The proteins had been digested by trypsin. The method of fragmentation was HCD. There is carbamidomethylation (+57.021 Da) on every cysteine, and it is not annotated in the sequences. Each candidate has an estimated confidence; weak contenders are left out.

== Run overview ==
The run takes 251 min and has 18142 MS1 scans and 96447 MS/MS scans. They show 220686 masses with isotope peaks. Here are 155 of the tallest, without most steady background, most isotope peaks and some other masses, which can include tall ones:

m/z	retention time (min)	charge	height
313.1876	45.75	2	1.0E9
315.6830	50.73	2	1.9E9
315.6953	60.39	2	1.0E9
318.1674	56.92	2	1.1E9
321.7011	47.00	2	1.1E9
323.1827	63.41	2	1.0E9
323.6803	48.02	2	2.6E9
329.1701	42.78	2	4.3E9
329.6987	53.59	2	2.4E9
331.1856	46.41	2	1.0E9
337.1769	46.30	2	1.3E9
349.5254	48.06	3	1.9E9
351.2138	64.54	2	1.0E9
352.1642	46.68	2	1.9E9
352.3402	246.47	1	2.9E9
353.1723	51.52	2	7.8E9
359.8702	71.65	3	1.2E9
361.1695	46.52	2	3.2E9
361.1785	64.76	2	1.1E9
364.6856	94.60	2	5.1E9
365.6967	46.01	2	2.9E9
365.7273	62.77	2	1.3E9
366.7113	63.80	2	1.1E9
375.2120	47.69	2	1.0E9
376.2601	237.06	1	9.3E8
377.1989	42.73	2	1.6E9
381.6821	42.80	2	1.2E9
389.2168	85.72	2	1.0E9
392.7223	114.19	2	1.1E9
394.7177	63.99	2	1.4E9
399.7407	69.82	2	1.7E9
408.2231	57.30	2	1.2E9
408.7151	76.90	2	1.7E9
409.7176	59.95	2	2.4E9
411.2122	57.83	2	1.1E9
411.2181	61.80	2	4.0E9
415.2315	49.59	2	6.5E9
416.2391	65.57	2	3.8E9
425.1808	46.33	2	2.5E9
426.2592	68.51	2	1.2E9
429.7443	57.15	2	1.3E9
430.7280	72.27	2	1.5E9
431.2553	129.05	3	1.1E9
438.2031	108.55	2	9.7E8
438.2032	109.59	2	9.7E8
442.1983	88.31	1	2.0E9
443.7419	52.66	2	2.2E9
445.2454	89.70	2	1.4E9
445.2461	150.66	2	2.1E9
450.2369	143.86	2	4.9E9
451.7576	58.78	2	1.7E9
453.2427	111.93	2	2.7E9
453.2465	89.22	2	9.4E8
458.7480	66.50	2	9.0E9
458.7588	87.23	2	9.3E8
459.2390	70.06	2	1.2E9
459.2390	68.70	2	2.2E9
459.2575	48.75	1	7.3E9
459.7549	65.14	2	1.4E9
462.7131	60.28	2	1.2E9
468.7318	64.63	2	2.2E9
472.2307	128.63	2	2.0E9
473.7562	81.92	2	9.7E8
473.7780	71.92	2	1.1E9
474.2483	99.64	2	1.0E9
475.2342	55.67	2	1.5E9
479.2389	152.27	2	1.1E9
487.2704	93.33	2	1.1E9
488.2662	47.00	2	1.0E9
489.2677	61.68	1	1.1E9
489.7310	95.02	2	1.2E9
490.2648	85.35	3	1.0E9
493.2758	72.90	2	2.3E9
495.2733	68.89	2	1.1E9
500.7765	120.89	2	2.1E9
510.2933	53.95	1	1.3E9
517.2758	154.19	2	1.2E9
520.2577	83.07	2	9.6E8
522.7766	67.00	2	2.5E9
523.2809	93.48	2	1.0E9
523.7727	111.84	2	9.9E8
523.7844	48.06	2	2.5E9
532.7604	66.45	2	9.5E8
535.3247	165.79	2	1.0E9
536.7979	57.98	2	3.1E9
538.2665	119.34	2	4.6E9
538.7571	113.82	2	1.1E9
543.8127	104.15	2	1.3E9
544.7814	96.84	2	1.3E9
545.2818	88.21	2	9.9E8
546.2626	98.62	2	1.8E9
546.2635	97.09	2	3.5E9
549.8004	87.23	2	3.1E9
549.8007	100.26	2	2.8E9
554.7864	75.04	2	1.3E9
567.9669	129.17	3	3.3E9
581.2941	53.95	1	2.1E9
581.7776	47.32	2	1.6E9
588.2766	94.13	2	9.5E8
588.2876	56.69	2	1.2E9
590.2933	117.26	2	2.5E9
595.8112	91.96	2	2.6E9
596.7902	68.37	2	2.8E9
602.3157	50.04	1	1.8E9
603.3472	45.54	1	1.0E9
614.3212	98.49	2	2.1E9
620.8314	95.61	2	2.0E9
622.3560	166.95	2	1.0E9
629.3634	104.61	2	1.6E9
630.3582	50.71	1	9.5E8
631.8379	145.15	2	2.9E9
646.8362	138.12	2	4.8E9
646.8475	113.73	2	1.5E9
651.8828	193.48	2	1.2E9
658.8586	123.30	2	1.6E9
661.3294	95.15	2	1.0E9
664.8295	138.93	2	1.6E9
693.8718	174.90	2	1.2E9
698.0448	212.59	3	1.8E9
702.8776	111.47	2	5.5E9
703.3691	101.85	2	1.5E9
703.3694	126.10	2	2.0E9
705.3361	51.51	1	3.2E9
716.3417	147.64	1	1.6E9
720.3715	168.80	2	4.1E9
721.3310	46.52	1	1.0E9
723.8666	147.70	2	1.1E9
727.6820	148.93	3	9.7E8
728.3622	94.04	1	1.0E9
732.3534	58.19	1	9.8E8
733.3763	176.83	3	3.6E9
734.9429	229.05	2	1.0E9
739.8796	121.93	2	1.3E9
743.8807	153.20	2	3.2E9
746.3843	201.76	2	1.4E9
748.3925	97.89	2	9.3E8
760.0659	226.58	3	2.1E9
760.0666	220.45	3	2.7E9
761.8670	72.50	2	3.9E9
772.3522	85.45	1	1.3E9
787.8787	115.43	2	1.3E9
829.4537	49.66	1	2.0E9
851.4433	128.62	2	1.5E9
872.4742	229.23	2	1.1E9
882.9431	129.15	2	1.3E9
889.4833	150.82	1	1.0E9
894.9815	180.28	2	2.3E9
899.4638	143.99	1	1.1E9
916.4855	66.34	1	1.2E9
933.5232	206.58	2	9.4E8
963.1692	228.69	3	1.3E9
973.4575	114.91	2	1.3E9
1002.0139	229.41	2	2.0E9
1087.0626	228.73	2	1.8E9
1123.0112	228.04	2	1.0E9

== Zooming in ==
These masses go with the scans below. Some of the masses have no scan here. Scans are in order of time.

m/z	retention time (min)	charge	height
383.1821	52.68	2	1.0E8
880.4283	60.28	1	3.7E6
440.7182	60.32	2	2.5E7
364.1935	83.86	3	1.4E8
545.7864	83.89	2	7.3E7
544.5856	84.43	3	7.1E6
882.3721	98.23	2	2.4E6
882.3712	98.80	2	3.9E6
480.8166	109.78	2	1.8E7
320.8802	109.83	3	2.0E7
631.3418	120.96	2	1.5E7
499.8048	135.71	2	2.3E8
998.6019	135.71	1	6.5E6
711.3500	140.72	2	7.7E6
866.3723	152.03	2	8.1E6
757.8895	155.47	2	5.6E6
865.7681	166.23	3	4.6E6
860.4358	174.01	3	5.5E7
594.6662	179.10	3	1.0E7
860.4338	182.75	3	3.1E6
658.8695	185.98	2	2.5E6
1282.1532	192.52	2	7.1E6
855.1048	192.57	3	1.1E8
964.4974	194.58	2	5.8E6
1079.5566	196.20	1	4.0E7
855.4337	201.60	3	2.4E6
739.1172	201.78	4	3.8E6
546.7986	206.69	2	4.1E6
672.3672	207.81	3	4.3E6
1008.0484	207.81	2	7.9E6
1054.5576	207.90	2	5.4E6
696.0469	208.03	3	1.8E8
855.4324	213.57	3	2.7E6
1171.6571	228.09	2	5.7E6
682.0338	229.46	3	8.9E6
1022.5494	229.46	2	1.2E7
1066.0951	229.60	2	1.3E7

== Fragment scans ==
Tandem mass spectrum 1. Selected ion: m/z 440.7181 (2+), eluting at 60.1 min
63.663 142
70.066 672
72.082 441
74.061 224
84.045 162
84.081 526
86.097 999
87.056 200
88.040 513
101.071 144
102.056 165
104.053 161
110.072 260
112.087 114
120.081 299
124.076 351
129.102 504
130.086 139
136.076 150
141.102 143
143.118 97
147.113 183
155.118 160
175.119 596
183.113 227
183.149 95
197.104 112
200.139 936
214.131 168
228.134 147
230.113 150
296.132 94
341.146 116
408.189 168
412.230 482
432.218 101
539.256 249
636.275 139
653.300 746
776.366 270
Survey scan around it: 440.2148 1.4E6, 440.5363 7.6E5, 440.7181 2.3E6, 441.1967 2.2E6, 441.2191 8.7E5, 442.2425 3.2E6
Leading candidate: NLNSNYR
Estimated probability: 90%
Peak assignments:
86.097  Imm-L/I
87.056  a1
112.087  Imm-R-NH3
136.076  Imm-Y
175.119  y1
200.139  a2
228.134  b2
539.256  y4
636.275  y5-NH3
653.300  y5

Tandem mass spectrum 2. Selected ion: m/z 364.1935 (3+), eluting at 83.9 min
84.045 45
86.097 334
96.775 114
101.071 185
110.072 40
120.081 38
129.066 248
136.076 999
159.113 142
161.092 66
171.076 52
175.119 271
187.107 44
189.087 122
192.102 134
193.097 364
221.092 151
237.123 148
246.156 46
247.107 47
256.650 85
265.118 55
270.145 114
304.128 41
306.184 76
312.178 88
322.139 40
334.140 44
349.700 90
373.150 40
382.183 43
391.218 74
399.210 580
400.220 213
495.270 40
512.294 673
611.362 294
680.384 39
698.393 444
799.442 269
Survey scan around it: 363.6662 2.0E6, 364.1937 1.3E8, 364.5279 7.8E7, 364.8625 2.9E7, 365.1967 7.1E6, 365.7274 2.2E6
Leading candidate: AGYTSVISHR
Estimated probability: 99%
Peak assignments:
86.097  Imm-L/I
101.071  a2
110.072  Imm-H
129.066  b2
136.076  Imm-Y
159.113  int(SV-CO)
161.092  int(TS-CO)
171.076  int(TS-H2O)
175.119  y1
187.107  int(SV)
189.087  int(TS)
193.097  int(GY-CO)
221.092  int(GY)
237.123  int(YT-CO)
247.107  int(YT-H2O)
256.650  y4++
265.118  int(YT)
304.128  int(GYT-H2O)
306.184  y5++
312.178  y2
322.139  int(GYT)
349.700  y6++
382.183  y3-NH3
391.218  y7-H2O++
399.210  y3
400.220  y7++
495.270  y4-NH3
512.294  y4
611.362  y5
680.384  y6-H2O
698.393  y6
799.442  y7

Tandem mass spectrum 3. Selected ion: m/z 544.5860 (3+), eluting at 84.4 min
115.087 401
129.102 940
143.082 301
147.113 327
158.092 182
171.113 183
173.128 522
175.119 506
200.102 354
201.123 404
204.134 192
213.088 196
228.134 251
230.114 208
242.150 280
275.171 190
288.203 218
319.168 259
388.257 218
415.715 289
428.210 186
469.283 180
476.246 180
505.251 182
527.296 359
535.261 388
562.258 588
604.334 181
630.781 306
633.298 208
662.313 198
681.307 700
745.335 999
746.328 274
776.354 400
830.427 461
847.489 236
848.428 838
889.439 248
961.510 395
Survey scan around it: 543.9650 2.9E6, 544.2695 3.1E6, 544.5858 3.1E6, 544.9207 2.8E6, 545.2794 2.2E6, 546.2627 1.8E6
Leading candidate: no reliable match

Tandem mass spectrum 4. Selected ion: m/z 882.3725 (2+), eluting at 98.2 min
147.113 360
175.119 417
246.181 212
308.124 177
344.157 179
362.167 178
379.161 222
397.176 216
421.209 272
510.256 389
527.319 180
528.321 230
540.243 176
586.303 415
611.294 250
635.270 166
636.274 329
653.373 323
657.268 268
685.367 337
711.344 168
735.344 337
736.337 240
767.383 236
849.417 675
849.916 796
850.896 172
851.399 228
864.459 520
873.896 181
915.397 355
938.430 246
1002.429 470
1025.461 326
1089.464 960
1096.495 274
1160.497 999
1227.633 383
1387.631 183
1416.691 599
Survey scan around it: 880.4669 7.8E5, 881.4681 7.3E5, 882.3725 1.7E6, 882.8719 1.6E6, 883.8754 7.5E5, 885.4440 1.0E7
Leading candidate: GDGM(+15.99)GGLASSGGSM(+15.99)FSSAR
Estimated probability: 90%
Peak assignments:
175.119  y1
540.243  b7-CH4SO
657.268  b8-H2O
851.399  y9-CH4SO
915.397  y9
938.430  y10-CH4SO
1002.429  y10
1025.461  y11-CH4SO
1089.464  y11
1096.495  y12-CH4SO
1160.497  y12
1387.631  y15

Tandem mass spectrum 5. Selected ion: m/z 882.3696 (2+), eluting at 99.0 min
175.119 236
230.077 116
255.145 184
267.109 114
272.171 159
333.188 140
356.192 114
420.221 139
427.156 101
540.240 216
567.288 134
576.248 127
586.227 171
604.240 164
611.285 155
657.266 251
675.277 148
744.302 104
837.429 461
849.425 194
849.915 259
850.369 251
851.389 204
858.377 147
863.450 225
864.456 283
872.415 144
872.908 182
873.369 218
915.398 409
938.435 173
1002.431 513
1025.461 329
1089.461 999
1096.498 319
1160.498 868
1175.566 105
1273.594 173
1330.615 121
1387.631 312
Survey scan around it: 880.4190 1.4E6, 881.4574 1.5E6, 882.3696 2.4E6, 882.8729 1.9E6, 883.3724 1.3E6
Same precursor as scan 4. Recurring here: scan 4's y1, y9, y10, y11, y12 and y15.
Leading candidate: GDGM(+15.99)GGLASSGGSM(+15.99)FSSAR
Estimated probability: 99%
Peak assignments:
175.119  y1
230.077  b3
333.188  y3
420.221  y4
427.156  b6-CH4SO
540.240  b7-CH4SO
567.288  y5
576.248  a7
586.227  b7-H2O
604.240  b7
657.266  b8-H2O
675.277  b8
744.302  b9-H2O
850.369  parent-CH4SO++
858.377  y8
873.369  parent-H2O++
915.398  y9
938.435  y10-CH4SO
1002.431  y10
1025.461  y11-CH4SO
1089.461  y11
1096.498  y12-CH4SO
1160.498  y12
1273.594  y13
1330.615  y14
1387.631  y15

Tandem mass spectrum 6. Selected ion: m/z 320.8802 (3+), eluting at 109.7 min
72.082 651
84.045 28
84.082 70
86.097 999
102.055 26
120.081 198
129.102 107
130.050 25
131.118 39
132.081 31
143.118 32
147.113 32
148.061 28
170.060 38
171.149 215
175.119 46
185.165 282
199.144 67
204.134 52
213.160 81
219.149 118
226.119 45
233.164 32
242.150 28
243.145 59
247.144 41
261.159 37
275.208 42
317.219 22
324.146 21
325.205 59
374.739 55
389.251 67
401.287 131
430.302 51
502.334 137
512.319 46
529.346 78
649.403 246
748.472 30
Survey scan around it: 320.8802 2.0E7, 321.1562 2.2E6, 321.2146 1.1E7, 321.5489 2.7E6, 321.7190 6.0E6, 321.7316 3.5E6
Leading candidate: VVLLFKNK
Estimated probability: 90%
Peak assignments:
72.082  Imm-V
84.082  Imm-K-NH3
86.097  Imm-L/I
120.081  Imm-F
129.102  y1-H2O
147.113  y1
171.149  a2
185.165  int(VL-CO)
199.144  b2
213.160  int(VL)
243.145  y2-H2O
261.159  y2
325.205  y5++
389.251  y3
649.403  y5

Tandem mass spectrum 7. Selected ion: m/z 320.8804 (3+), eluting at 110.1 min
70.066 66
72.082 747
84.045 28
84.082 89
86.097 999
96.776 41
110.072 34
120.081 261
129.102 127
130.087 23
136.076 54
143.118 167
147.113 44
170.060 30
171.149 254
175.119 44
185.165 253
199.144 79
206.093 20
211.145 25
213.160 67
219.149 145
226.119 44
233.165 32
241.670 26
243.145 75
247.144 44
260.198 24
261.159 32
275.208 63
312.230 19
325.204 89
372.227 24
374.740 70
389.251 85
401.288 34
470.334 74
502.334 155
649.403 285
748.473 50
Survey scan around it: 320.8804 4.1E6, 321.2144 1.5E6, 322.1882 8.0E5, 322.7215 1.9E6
Same precursor as scan 6 and at about the same time. The peaks in common include scan 6's b2, y1, y2, y3, y5 and y5++.
Leading candidate: VVLLFKNK
Estimated probability: 95%
Peak assignments:
72.082  Imm-V
84.082  Imm-K-NH3
86.097  Imm-L/I
120.081  Imm-F
129.102  y1-H2O
130.087  y1-NH3
147.113  y1
171.149  a2
185.165  int(VL-CO)
199.144  b2
213.160  int(VL)
243.145  y2-H2O
261.159  y2
312.230  b3
325.204  y5++
372.227  y3-NH3
389.251  y3
649.403  y5

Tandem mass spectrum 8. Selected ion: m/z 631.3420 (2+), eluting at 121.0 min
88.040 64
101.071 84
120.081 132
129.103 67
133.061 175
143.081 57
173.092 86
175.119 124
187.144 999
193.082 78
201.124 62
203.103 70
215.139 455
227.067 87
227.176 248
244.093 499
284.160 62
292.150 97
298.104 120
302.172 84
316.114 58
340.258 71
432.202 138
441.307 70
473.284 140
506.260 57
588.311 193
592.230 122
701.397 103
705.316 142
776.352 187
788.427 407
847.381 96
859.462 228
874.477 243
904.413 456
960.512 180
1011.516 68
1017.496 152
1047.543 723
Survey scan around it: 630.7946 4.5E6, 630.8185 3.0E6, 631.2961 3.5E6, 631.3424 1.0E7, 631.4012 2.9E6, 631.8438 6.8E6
Leading candidate: TLSTASIDQVAR
Estimated probability: 99%
Peak assignments:
88.040  Imm-D
101.071  Imm-Q
173.092  int(TA)
175.119  y1
187.144  a2
201.124  int(LS)
215.139  b2
244.093  int(DQ)
284.160  b3-H2O
302.172  b3
473.284  y4
588.311  y5
701.397  y6
788.427  y7
859.462  y8
960.512  y9
1047.543  y10

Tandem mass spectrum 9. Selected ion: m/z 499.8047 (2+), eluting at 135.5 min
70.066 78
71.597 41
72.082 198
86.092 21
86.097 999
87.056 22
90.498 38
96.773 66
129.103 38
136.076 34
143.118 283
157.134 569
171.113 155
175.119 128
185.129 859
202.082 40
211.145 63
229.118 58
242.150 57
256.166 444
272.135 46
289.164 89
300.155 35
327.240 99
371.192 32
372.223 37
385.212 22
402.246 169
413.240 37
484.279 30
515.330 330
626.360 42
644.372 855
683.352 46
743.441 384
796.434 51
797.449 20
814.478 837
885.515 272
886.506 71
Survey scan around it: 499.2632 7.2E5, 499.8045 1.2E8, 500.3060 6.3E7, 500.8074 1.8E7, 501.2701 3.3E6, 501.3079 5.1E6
Leading candidate: LAAVELINR
Estimated probability: 99%
Peak assignments:
72.082  Imm-V
86.097  Imm-L/I
87.056  Imm-N
143.118  int(AV-CO)
157.134  a2
171.113  int(AV)
175.119  y1
185.129  b2
229.118  int(VE)
242.150  int(AAV)
256.166  b3
272.135  y2-NH3
289.164  y2
300.155  int(AVE)
371.192  int(AAVE)
372.223  y6++
402.246  y3
413.240  int(AVEL)
484.279  b5
515.330  y4
626.360  y5-H2O
644.372  y5
743.441  y6
797.449  y7-NH3
814.478  y7
885.515  y8

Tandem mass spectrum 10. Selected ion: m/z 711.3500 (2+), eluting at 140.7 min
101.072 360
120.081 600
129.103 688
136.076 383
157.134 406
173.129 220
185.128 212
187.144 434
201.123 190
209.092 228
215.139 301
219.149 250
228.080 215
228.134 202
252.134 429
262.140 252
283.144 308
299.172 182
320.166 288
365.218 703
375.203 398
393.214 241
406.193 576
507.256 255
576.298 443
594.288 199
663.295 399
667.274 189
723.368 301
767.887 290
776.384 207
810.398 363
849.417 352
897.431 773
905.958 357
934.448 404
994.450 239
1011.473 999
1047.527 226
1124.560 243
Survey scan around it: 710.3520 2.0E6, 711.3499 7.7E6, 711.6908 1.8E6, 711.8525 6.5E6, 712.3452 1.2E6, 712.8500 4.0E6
Leading candidate: EPALNSSFGLGSKD
Estimated probability: 99%
Peak assignments:
120.081  Imm-F
209.092  b2-H2O
228.134  int(GLG)
262.140  y2
299.172  int(ALN)
375.203  int(FGLG)
393.214  b4-H2O
406.193  y4
507.256  b5-H2O
576.298  y6
594.288  b6-H2O
723.368  y7
810.398  y8
897.431  y9
994.450  y10-NH3
1011.473  y10
1124.560  y11

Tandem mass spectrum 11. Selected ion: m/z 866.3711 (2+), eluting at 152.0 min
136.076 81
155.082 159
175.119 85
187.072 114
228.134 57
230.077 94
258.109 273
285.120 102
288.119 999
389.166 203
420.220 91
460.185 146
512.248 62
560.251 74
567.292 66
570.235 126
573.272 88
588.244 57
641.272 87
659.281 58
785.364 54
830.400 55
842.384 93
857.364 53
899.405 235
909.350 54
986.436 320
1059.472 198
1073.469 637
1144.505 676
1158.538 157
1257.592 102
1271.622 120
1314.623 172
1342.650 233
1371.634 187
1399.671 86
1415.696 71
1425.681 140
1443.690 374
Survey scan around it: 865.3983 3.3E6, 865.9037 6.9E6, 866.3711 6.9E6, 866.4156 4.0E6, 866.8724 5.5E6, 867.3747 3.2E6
Against scan 5, the neutral mass is about 32.00 Da lighter. Shared peaks include scan 5's b3, y1, y4 and y5.
Leading candidate: GDGMGGLASSGGSMFSSAR
Estimated probability: 90%
Peak assignments:
175.119  y1
228.134  int(GGL)
230.077  b3
420.220  y4
560.251  a7
567.292  y5
570.235  b7-H2O
588.244  b7
641.272  b8-H2O
659.281  b8
785.364  y7
842.384  y8
857.364  parent-H2O++
899.405  y9
986.436  y10
1073.469  y11
1144.505  y12
1257.592  y13
1314.623  y14
1371.634  y15

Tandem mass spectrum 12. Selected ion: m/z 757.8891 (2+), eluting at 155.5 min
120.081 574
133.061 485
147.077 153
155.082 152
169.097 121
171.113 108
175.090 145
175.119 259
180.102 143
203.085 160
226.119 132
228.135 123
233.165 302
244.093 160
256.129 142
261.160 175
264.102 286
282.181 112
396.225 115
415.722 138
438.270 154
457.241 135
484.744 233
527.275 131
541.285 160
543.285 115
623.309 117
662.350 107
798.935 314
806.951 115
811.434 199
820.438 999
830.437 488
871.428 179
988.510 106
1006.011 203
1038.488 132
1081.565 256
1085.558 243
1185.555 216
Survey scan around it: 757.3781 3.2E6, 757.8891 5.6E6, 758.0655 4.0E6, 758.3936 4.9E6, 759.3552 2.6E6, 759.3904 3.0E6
Leading candidate: AVGSNQSVAGPLVAMN
Estimated probability: 85%
Peak assignments:
133.061  y1
171.113  b2
228.135  b3
264.102  y2
871.428  b10
1081.565  b12

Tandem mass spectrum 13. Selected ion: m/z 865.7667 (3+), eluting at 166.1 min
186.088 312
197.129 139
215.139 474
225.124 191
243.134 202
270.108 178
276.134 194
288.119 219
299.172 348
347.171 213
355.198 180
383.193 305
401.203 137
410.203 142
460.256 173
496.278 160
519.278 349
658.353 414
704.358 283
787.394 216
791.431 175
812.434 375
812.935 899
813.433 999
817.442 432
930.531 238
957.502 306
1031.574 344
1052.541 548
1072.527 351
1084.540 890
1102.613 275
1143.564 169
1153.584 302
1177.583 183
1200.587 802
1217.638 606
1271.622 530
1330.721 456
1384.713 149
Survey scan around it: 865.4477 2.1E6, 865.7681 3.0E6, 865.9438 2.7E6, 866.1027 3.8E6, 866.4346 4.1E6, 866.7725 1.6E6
Leading candidate: ELGQP(+15.99)IIM(+15.99)HDYITGGFTANTGLSK
Estimated probability: 20%
Not ruled out: ELGQPIIM(+15.99)H(+15.99)DYITGGFTANTGLSK (prob. 15%)
Localization is not certain.
Peak assignments under the best match:
215.139  a2
225.124  b2-H2O
243.134  b2
299.172  int(LGQ)
355.198  int(QP(+15.99)I)
410.203  b4-H2O
791.431  y8
1052.541  y11
1084.540  y20++
1153.584  y12

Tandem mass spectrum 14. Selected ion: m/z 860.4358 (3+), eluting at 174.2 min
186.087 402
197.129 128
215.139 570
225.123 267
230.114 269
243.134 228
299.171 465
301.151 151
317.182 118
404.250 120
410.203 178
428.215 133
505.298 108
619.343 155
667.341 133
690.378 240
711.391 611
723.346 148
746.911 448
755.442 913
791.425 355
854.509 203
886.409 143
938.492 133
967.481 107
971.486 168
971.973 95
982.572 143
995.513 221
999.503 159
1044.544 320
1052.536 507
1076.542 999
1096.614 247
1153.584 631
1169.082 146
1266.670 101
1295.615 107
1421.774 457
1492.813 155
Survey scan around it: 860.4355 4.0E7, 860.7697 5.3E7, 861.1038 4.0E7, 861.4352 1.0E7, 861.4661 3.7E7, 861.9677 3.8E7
Leading candidate: ELGQPIIM(+15.99)HDYITGGFTANTGLSK
Estimated probability: 98%
Peak assignments:
186.087  int(GQ)
215.139  a2
225.123  b2-H2O
243.134  b2
299.171  int(LGQ)
404.250  y4
410.203  b4-H2O
428.215  b4
505.298  y5
619.343  y6
690.378  y7
723.346  int(PIIM(+15.99)HD)
791.425  y8
938.492  y9
971.973  b18-H2O++
995.513  y10
1044.544  y20-CH4SO++
1052.536  y11
1076.542  y20++
1153.584  y12
1169.082  y22++
1266.670  y13
1295.615  b11-H2O

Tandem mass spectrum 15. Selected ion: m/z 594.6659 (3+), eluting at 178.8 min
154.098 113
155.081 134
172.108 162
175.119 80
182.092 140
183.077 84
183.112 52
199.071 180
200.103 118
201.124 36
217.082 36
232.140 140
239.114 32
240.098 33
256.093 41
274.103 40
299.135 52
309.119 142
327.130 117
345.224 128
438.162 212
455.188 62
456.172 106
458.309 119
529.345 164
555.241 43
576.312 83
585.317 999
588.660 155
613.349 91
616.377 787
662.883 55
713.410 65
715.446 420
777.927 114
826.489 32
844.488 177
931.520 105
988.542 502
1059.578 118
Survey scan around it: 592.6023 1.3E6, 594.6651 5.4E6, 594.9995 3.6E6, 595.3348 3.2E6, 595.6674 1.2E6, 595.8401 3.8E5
Leading candidate: QVETVVDRLDELPIR
Estimated probability: 90%
Peak assignments:
175.119  y1
588.660  parent-H2O+++
613.349  y10++
662.883  y11++
713.410  y12++
777.927  y13++

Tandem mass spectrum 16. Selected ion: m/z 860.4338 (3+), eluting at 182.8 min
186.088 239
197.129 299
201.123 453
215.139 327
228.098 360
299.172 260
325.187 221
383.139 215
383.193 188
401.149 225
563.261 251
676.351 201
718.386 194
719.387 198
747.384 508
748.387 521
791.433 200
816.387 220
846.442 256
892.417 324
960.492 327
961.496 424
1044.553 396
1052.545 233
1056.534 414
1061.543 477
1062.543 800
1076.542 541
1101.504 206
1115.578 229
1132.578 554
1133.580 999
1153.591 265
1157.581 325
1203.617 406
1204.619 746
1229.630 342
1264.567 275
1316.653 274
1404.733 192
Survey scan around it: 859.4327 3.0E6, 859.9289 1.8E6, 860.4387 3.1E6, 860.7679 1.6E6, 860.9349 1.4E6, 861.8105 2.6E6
Leading candidate: ELGQPIIM(+15.99)HDYITGGFTANTGLSK
Estimated probability: 30%
Peak assignments:
215.139  a2
791.433  y8
1052.545  y11
1076.542  y20++
1153.591  y12

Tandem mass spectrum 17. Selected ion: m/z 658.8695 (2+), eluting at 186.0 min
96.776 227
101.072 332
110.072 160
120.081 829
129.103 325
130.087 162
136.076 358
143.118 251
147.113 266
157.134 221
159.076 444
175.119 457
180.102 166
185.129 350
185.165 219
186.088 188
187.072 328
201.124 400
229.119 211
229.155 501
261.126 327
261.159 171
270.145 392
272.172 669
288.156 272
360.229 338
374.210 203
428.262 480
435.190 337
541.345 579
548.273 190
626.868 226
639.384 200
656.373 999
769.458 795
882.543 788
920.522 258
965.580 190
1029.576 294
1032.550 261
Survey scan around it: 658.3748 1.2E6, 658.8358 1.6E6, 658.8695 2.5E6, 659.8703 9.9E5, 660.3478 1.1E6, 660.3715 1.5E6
Leading candidate: SSLM(+15.99)LIDIGVPR
Estimated probability: 99%
Peak assignments:
175.119  y1
201.124  int(SL)
229.119  int(ID)
261.126  int(LM(+15.99))
270.145  b3-H2O
272.172  y2
288.156  b3
374.210  int(LM(+15.99)L)
428.262  y4
435.190  b4
541.345  y5
548.273  b5
626.868  parent-CH4SO++
656.373  y6
769.458  y7
882.543  y8
965.580  y9-CH4SO
1029.576  y9

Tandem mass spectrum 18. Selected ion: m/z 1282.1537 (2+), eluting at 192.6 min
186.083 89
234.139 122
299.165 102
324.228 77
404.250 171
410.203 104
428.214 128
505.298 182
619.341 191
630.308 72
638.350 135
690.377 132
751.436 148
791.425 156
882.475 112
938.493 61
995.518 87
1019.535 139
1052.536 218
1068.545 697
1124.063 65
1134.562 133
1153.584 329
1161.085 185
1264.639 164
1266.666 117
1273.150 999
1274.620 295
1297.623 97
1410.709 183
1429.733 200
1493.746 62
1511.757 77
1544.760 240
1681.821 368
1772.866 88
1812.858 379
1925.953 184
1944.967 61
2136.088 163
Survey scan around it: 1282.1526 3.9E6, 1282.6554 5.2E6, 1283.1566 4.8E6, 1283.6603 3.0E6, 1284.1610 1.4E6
Relative to scan 14, the neutral mass is about 15.99 Da lighter. Recurring here: that scan's y6, y7, y8, y9, y10, y11, y12 and y13. Shifted by that mass, divided by the ion's charge: that scan's y20++ to 1068.545, y22++ to 1161.085.
Leading candidate: ELGQPIIMHDYITGGFTANTGLSK
Estimated probability: 99%
Peak assignments:
324.228  int(PII)
404.250  y4
410.203  b4-H2O
428.214  b4
505.298  y5
619.341  y6
638.350  b6
690.377  y7
751.436  b7
791.425  y8
882.475  b8
938.493  y9
995.518  y10
1019.535  b9
1052.536  y11
1068.545  y20++
1124.063  y21-NH3++
1134.562  b10
1153.584  y12
1161.085  y22++
1266.666  y13
1273.150  parent-H2O++
1297.623  b11
1410.709  b12
1429.733  y14
1493.746  b13-H2O
1511.757  b13
1544.760  y15
1681.821  y16
1772.866  b16
1812.858  y17
1925.953  y18
1944.967  b18
2136.088  y20

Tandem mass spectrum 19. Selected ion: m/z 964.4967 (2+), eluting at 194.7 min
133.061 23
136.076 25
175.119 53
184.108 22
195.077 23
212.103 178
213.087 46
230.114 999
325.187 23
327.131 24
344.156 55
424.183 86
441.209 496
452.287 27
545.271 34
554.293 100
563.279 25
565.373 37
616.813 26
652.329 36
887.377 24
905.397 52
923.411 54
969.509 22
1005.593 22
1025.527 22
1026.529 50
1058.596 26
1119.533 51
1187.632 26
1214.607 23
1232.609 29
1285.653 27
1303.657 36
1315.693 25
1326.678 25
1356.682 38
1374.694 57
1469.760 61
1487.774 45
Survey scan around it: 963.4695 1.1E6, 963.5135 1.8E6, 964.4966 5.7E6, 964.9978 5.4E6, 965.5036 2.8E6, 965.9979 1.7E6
Leading candidate: TYGAGLSGSEPVLAALPNPN
Estimated probability: 99%
Peak assignments:
133.061  y1
136.076  Imm-Y
212.103  y2-H2O
213.087  y2-NH3
230.114  y2
325.187  int(LPN)
327.131  y3-NH3
344.156  y3
424.183  y4-NH3
441.209  y4
452.287  int(PVLAA)
545.271  b6-H2O
554.293  y5
563.279  b6
565.373  int(PVLAAL)
905.397  b10-H2O
923.411  b10
1119.533  b12
1214.607  b13-H2O
1232.609  b13
1285.653  b14-H2O
1303.657  b14
1356.682  b15-H2O
1374.694  b15
1469.760  b16-H2O
1487.774  b16

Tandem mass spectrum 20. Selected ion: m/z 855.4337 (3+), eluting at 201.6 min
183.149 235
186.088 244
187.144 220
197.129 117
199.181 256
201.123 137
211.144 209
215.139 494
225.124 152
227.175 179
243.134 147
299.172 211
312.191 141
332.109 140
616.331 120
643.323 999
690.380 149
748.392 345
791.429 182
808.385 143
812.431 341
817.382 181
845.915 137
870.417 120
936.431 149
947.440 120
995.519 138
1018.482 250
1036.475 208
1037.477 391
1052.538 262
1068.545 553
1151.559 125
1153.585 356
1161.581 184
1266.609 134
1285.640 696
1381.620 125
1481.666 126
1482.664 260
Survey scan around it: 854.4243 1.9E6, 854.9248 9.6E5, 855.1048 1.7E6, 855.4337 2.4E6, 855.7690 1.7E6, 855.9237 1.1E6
Leading candidate: ELGQPIIMHDYITGGFTANTGLSK with an M+1 precursor
Estimated probability: 45%
Not ruled out: ELGQ(+0.98)PIIMHDYITGGFTANTGLSK (prob. 45%)
Deamidation and a 13C precursor both add about 1 Da.
Peak assignments under the best match:
215.139  a2
225.124  b2-H2O
243.134  b2
299.172  int(LGQ)
690.380  y7
791.429  y8
995.519  y10
1052.538  y11
1068.545  y20++
1153.585  y12

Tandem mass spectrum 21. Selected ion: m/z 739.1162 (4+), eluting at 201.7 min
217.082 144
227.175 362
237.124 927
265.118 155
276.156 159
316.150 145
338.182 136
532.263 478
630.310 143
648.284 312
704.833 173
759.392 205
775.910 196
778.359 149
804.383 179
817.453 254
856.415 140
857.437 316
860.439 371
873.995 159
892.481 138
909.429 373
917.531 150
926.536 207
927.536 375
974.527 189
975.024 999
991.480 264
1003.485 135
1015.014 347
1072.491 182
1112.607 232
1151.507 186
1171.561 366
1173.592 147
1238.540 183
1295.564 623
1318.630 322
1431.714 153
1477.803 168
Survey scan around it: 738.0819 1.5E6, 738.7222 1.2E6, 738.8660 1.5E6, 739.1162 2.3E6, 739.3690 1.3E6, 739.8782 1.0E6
Leading candidate: LLSEVAGDRIDEVFIGSCMTNIGHYR with an M+1 precursor
Estimated probability: 90%
Peak assignments:
227.175  b2
316.150  int(SEV)
338.182  y2
532.263  y4
648.284  y11++
704.833  y12++
759.392  y6
778.359  y13++
804.383  y21+++
860.439  y7
909.429  y24+++
991.480  y8
1151.507  y9
1238.540  y10
1295.564  y11

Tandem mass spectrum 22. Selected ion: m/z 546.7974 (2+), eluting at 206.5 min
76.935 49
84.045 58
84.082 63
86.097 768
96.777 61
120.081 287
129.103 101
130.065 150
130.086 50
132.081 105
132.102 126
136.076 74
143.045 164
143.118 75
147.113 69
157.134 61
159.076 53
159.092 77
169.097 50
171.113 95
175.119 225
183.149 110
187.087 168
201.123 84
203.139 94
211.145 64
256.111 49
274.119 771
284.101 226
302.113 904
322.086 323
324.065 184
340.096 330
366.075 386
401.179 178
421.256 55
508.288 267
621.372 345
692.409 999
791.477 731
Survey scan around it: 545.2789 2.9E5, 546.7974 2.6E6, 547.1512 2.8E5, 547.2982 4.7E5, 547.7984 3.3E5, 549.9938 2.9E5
Leading candidate: DWVALSFVR
Estimated probability: 99%
Peak assignments:
86.097  Imm-L/I
120.081  Imm-F
143.118  int(VA-CO)
159.092  Imm-W
171.113  int(VA)
175.119  y1
201.123  int(LS)
274.119  a2
284.101  b2-H2O
302.113  b2
401.179  b3
421.256  y3
508.288  y4
621.372  y5
692.409  y6
791.477  y7

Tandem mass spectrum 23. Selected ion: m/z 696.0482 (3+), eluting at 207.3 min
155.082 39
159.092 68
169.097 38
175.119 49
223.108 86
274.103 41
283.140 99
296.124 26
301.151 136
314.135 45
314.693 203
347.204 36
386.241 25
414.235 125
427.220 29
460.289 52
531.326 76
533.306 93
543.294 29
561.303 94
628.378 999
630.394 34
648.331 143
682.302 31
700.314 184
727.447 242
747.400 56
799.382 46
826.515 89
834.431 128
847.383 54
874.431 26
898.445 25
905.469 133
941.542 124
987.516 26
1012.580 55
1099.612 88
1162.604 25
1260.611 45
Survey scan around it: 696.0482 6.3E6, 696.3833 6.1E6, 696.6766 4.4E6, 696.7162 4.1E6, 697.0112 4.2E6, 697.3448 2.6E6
Leading candidate: ATQIFPDTLSADVVPALTAR
Estimated probability: 99%
Peak assignments:
155.082  b2-H2O
169.097  int(PA)
175.119  y1
274.103  int(SAD)
283.140  b3-H2O
296.124  int(PDT-H2O)
301.151  b3
314.135  int(PDT)
314.693  y6++
347.204  y3
386.241  a4
414.235  b4
427.220  int(PDTL)
460.289  y4
531.326  y5
533.306  a5
543.294  b5-H2O
561.303  b5
628.378  y6
727.447  y7
826.515  y8
874.431  b8
941.542  y9
987.516  b9
1012.580  y10
1099.612  y11
1260.611  b12

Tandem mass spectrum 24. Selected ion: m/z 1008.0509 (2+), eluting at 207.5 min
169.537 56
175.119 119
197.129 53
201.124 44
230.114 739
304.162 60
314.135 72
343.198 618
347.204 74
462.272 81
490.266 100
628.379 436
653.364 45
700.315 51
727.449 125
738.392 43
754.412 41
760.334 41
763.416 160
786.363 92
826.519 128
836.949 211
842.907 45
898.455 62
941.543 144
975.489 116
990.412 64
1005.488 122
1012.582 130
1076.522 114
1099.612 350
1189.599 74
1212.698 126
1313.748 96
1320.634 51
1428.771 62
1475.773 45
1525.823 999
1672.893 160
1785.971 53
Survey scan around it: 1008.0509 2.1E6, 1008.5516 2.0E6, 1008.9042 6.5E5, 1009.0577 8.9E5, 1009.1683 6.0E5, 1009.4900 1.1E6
Against scan 23, the neutral mass is about 71.04 Da lighter. Shared peaks include scan 23's y1, y3, y6, y7, y8, y9, y10 and y11. Moved by the same mass: that scan's b3 to 230.114 (b2 here), b4 to 343.198 (b3 here), b5 to 490.266 (b4 here).
Leading candidate: TQIFPDTLSADVVPALTAR
Estimated probability: 99%
Peak assignments:
175.119  y1
197.129  int(VP)
201.124  int(LS)
230.114  b2
314.135  int(PDT)
343.198  b3
347.204  y3
462.272  y9-H2O++
490.266  b4
628.379  y6
727.449  y7
754.412  y15-H2O++
763.416  y15++
786.363  b7-NH3
826.519  y8
836.949  y16++
941.543  y9
1012.582  y10
1099.612  y11
1212.698  y12
1313.748  y13
1428.771  y14
1525.823  y15
1672.893  y16
1785.971  y17

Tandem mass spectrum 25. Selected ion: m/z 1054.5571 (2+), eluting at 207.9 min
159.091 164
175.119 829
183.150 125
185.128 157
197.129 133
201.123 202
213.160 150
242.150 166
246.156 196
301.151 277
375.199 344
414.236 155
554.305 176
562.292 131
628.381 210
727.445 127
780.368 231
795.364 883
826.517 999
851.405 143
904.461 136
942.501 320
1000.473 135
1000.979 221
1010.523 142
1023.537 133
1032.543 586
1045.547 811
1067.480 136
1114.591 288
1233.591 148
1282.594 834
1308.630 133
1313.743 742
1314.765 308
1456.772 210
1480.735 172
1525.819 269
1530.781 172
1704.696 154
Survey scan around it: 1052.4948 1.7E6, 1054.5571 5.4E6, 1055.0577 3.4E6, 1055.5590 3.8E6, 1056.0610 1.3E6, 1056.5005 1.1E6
Leading candidate: ATQIFPDTLSADVVPALTAR, carrying a sodium ion in place of a proton (+21.982 Da) at an undetermined site
Estimated probability: 40%
Peak assignments:
175.119  y1
185.128  int(AL)
197.129  int(VP)
201.123  int(LS)
242.150  int(QI)
246.156  y2
301.151  b3
414.236  b4
628.381  y6
727.445  y7
795.364  b7
826.517  y8
1010.523  y19-NH3++
1045.547  parent-H2O++
1282.594  b12
1313.743  y13
1480.735  b14
1530.781  y15-NH3

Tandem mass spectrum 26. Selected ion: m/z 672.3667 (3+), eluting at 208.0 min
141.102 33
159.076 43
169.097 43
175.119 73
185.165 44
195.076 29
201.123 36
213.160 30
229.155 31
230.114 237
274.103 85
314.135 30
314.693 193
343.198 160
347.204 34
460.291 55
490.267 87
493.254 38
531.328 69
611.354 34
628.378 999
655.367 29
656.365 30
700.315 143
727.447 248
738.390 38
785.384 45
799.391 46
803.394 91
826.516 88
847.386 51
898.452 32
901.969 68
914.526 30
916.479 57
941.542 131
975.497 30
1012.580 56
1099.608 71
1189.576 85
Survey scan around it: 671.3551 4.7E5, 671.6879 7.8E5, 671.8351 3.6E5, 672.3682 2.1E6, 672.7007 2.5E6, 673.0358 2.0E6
The same neutral mass as scan 24, at another charge and at about the same time. Recurring here: scan 24's y1, y3, y6, y7, y8, y9, y10 and y11.
Leading candidate: TQIFPDTLSADVVPALTAR
Estimated probability: 99%
Peak assignments:
141.102  int(PA-CO)
159.076  int(SA)
169.097  int(PA)
175.119  y1
201.123  int(LS)
230.114  b2
274.103  int(SAD)
314.135  int(PDT)
314.693  y6++
343.198  b3
347.204  y3
460.291  y4
490.267  b4
531.328  y5
611.354  y6-NH3
628.378  y6
727.447  y7
785.384  b7-H2O
803.394  b7
826.516  y8
916.479  b8
941.542  y9
1012.580  y10
1099.608  y11
1189.576  b11

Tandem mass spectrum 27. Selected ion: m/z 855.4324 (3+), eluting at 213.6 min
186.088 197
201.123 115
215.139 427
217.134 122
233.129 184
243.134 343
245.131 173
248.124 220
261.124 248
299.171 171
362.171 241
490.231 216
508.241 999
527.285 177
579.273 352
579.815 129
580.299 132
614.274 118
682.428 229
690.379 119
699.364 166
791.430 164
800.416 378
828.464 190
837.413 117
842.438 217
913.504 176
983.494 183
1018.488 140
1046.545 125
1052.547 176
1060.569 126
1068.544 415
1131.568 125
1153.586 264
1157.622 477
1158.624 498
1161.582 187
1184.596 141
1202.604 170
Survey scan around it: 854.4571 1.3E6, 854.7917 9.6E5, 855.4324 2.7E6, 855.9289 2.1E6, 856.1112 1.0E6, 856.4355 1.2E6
Against scan 18, this peptide measures about 0.98 Da heavier. Shared peaks include scan 18's y7, y8, y11, y12 and y20++. Moved by the same mass, divided by the ion's charge: that scan's y22++ to 1161.582.
Leading candidate: ELGQ(+0.98)PIIMHDYITGGFTANTGLSK
Estimated probability: 80%
Not ruled out: ELGQPIIMHDYITGGFTANTGLSK with an M+1 precursor (prob. 5%)
Deamidation and a 13C precursor both add about 1 Da.
Peak assignments under the best match:
215.139  a2
243.134  b2
508.241  b5-H2O
690.379  y7
791.430  y8
1052.547  y11
1068.544  y20++
1153.586  y12
1161.582  y22++

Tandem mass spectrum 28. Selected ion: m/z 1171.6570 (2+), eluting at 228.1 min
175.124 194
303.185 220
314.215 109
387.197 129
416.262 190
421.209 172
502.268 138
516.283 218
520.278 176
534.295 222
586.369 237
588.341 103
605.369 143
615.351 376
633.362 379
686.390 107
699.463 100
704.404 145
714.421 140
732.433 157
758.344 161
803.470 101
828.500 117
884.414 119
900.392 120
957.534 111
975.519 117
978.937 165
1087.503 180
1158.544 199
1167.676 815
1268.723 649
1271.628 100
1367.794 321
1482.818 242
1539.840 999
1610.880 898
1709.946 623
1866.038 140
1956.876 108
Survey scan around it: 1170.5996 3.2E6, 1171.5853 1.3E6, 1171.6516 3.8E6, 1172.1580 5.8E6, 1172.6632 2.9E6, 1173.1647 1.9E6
Leading candidate: LVTYGVVAGDVTPIEE(+14.02)IGVIGAR
Estimated probability: 25%
Peak assignments:
416.262  y4
421.209  int(VTYG)
516.283  b5-H2O
534.295  b5
605.369  a6
615.351  b6-H2O
633.362  b6
714.421  b7-H2O
732.433  b7
803.470  b8
828.500  y8
957.534  y9
975.519  b10
1167.676  y11
1268.723  y12
1367.794  y13
1482.818  y14
1539.840  y15
1610.880  y16
1709.946  y17
1866.038  y19

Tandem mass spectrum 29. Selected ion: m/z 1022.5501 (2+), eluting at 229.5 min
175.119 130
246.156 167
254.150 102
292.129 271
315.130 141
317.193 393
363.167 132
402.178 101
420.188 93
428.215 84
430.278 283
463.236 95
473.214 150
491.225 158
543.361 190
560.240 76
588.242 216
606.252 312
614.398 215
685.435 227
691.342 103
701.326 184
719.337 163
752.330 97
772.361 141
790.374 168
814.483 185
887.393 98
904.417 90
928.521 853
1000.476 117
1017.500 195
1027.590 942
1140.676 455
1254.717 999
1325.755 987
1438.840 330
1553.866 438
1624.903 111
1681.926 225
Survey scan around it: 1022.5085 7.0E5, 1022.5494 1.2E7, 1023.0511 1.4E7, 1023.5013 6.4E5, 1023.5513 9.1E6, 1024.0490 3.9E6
Leading candidate: SGFAGADLANLVNEAALLAAR
Estimated probability: 99%
Peak assignments:
175.119  y1
246.156  y2
292.129  b3
315.130  int(NEA)
317.193  y3
363.167  b4
402.178  b5-H2O
420.188  b5
430.278  y4
473.214  b6-H2O
491.225  b6
543.361  y5
588.242  b7-H2O
606.252  b7
614.398  y6
685.435  y7
691.342  a8
701.326  b8-H2O
719.337  b8
772.361  b9-H2O
790.374  b9
814.483  y8
887.393  b10-NH3
904.417  b10
928.521  y9
1000.476  b11-NH3
1017.500  b11
1027.590  y10
1140.676  y11
1254.717  y12
1325.755  y13
1438.840  y14
1553.866  y15
1624.903  y16
1681.926  y17

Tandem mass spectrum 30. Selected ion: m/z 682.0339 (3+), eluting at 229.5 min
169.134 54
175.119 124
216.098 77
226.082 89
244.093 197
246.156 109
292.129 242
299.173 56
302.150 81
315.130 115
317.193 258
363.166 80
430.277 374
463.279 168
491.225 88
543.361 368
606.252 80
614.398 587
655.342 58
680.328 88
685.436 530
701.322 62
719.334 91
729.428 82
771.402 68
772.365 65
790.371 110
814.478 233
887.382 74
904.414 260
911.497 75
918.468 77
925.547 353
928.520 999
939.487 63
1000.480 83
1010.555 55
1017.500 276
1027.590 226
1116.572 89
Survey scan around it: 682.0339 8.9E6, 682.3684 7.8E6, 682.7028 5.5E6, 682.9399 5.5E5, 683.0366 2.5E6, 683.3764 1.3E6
The same neutral mass as scan 29, at another charge and at about the same time. Shared peaks include that scan's y3, y4, y5, y6, y7, y8, y9 and y10.
Leading candidate: SGFAGADLANLVNEAALLAAR
Estimated probability: 99%
Peak assignments:
175.119  y1
216.098  int(NE-CO)
226.082  int(NE-H2O)
244.093  int(NE)
246.156  y2
292.129  b3
299.173  int(LAN)
315.130  int(NEA)
317.193  y3
363.166  b4
430.277  y4
491.225  b6
543.361  y5
606.252  b7
614.398  y6
685.436  y7
701.322  b8-H2O
719.334  b8
772.365  b9-H2O
790.371  b9
814.478  y8
887.382  b10-NH3
904.414  b10
911.497  y9-NH3
928.520  y9
1000.480  b11-NH3
1010.555  y10-NH3
1017.500  b11
1027.590  y10
1116.572  b12

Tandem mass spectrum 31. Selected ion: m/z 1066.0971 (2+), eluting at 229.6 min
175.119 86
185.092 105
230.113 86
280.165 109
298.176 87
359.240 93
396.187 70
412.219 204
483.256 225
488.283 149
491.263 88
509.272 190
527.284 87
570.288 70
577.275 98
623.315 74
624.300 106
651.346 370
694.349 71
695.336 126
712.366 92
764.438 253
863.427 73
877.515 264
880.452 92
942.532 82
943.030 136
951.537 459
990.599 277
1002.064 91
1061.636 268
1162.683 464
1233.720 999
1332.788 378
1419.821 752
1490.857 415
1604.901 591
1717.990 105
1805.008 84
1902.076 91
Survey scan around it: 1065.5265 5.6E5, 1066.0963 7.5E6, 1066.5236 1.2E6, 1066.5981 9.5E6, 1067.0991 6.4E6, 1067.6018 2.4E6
Leading candidate: GATPSLNASVATALLLYE(+14.02)VAR
Estimated probability: 50%
Peak assignments:
175.119  y1
185.092  int(PS)
230.113  b3
280.165  int(PSL-H2O)
298.176  int(PSL)
396.187  b5-H2O
412.219  int(PSLN)
483.256  int(PSLNA)
488.283  y4
509.272  b6-H2O
527.284  b6
570.288  int(PSLNAS)
623.315  b7-H2O
624.300  b7-NH3
651.346  y5
694.349  b8-H2O
695.336  b8-NH3
712.366  b8
764.438  y6
877.515  y7
880.452  b10-H2O
942.532  y18-H2O++
943.030  y18-NH3++
951.537  y18++
990.599  y8
1002.064  y19++
1061.636  y9
1162.683  y10
1233.720  y11
1332.788  y12
1419.821  y13
1490.857  y14
1604.901  y15
1717.990  y16
1805.008  y17
1902.076  y18

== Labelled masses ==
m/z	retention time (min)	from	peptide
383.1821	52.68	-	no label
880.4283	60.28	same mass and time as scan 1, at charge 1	NLNSNYR
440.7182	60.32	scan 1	NLNSNYR
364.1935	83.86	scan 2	AGYTSVISHR
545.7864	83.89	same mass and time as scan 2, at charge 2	AGYTSVISHR
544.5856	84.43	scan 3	no label
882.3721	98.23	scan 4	GDGM(+15.99)GGLASSGGSM(+15.99)FSSAR
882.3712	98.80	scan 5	GDGM(+15.99)GGLASSGGSM(+15.99)FSSAR
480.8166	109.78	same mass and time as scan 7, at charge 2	VVLLFKNK
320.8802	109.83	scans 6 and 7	VVLLFKNK
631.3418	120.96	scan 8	TLSTASIDQVAR
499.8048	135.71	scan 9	LAAVELINR
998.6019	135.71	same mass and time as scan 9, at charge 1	LAAVELINR
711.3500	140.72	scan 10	EPALNSSFGLGSKD
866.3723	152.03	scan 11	GDGMGGLASSGGSMFSSAR
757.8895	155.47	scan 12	AVGSNQSVAGPLVAMN
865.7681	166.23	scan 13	ELGQP(+15.99)IIM(+15.99)HDYITGGFTANTGLSK (only a guess)
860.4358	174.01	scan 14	ELGQPIIM(+15.99)HDYITGGFTANTGLSK
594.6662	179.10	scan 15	QVETVVDRLDELPIR
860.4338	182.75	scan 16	ELGQPIIM(+15.99)HDYITGGFTANTGLSK (only a guess)
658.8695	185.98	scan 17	SSLM(+15.99)LIDIGVPR
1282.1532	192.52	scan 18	ELGQPIIMHDYITGGFTANTGLSK
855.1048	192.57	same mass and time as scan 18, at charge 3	ELGQPIIMHDYITGGFTANTGLSK
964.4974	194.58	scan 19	TYGAGLSGSEPVLAALPNPN
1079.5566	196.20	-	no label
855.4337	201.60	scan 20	ELGQPIIMHDYITGGFTANTGLSK with an M+1 precursor (uncertain)
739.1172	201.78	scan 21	LLSEVAGDRIDEVFIGSCMTNIGHYR with an M+1 precursor
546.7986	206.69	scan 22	DWVALSFVR
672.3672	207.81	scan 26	TQIFPDTLSADVVPALTAR
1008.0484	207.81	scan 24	TQIFPDTLSADVVPALTAR
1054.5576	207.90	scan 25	ATQIFPDTLSADVVPALTAR + a sodium ion in place of a proton (+21.982 Da) (site open) (only a guess)
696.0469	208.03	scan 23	ATQIFPDTLSADVVPALTAR
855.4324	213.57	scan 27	ELGQ(+0.98)PIIMHDYITGGFTANTGLSK (uncertain)
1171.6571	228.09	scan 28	LVTYGVVAGDVTPIEE(+14.02)IGVIGAR (only a guess)
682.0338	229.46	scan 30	SGFAGADLANLVNEAALLAAR
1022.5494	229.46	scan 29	SGFAGADLANLVNEAALLAAR
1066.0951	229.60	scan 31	GATPSLNASVATALLLYE(+14.02)VAR (only a guess)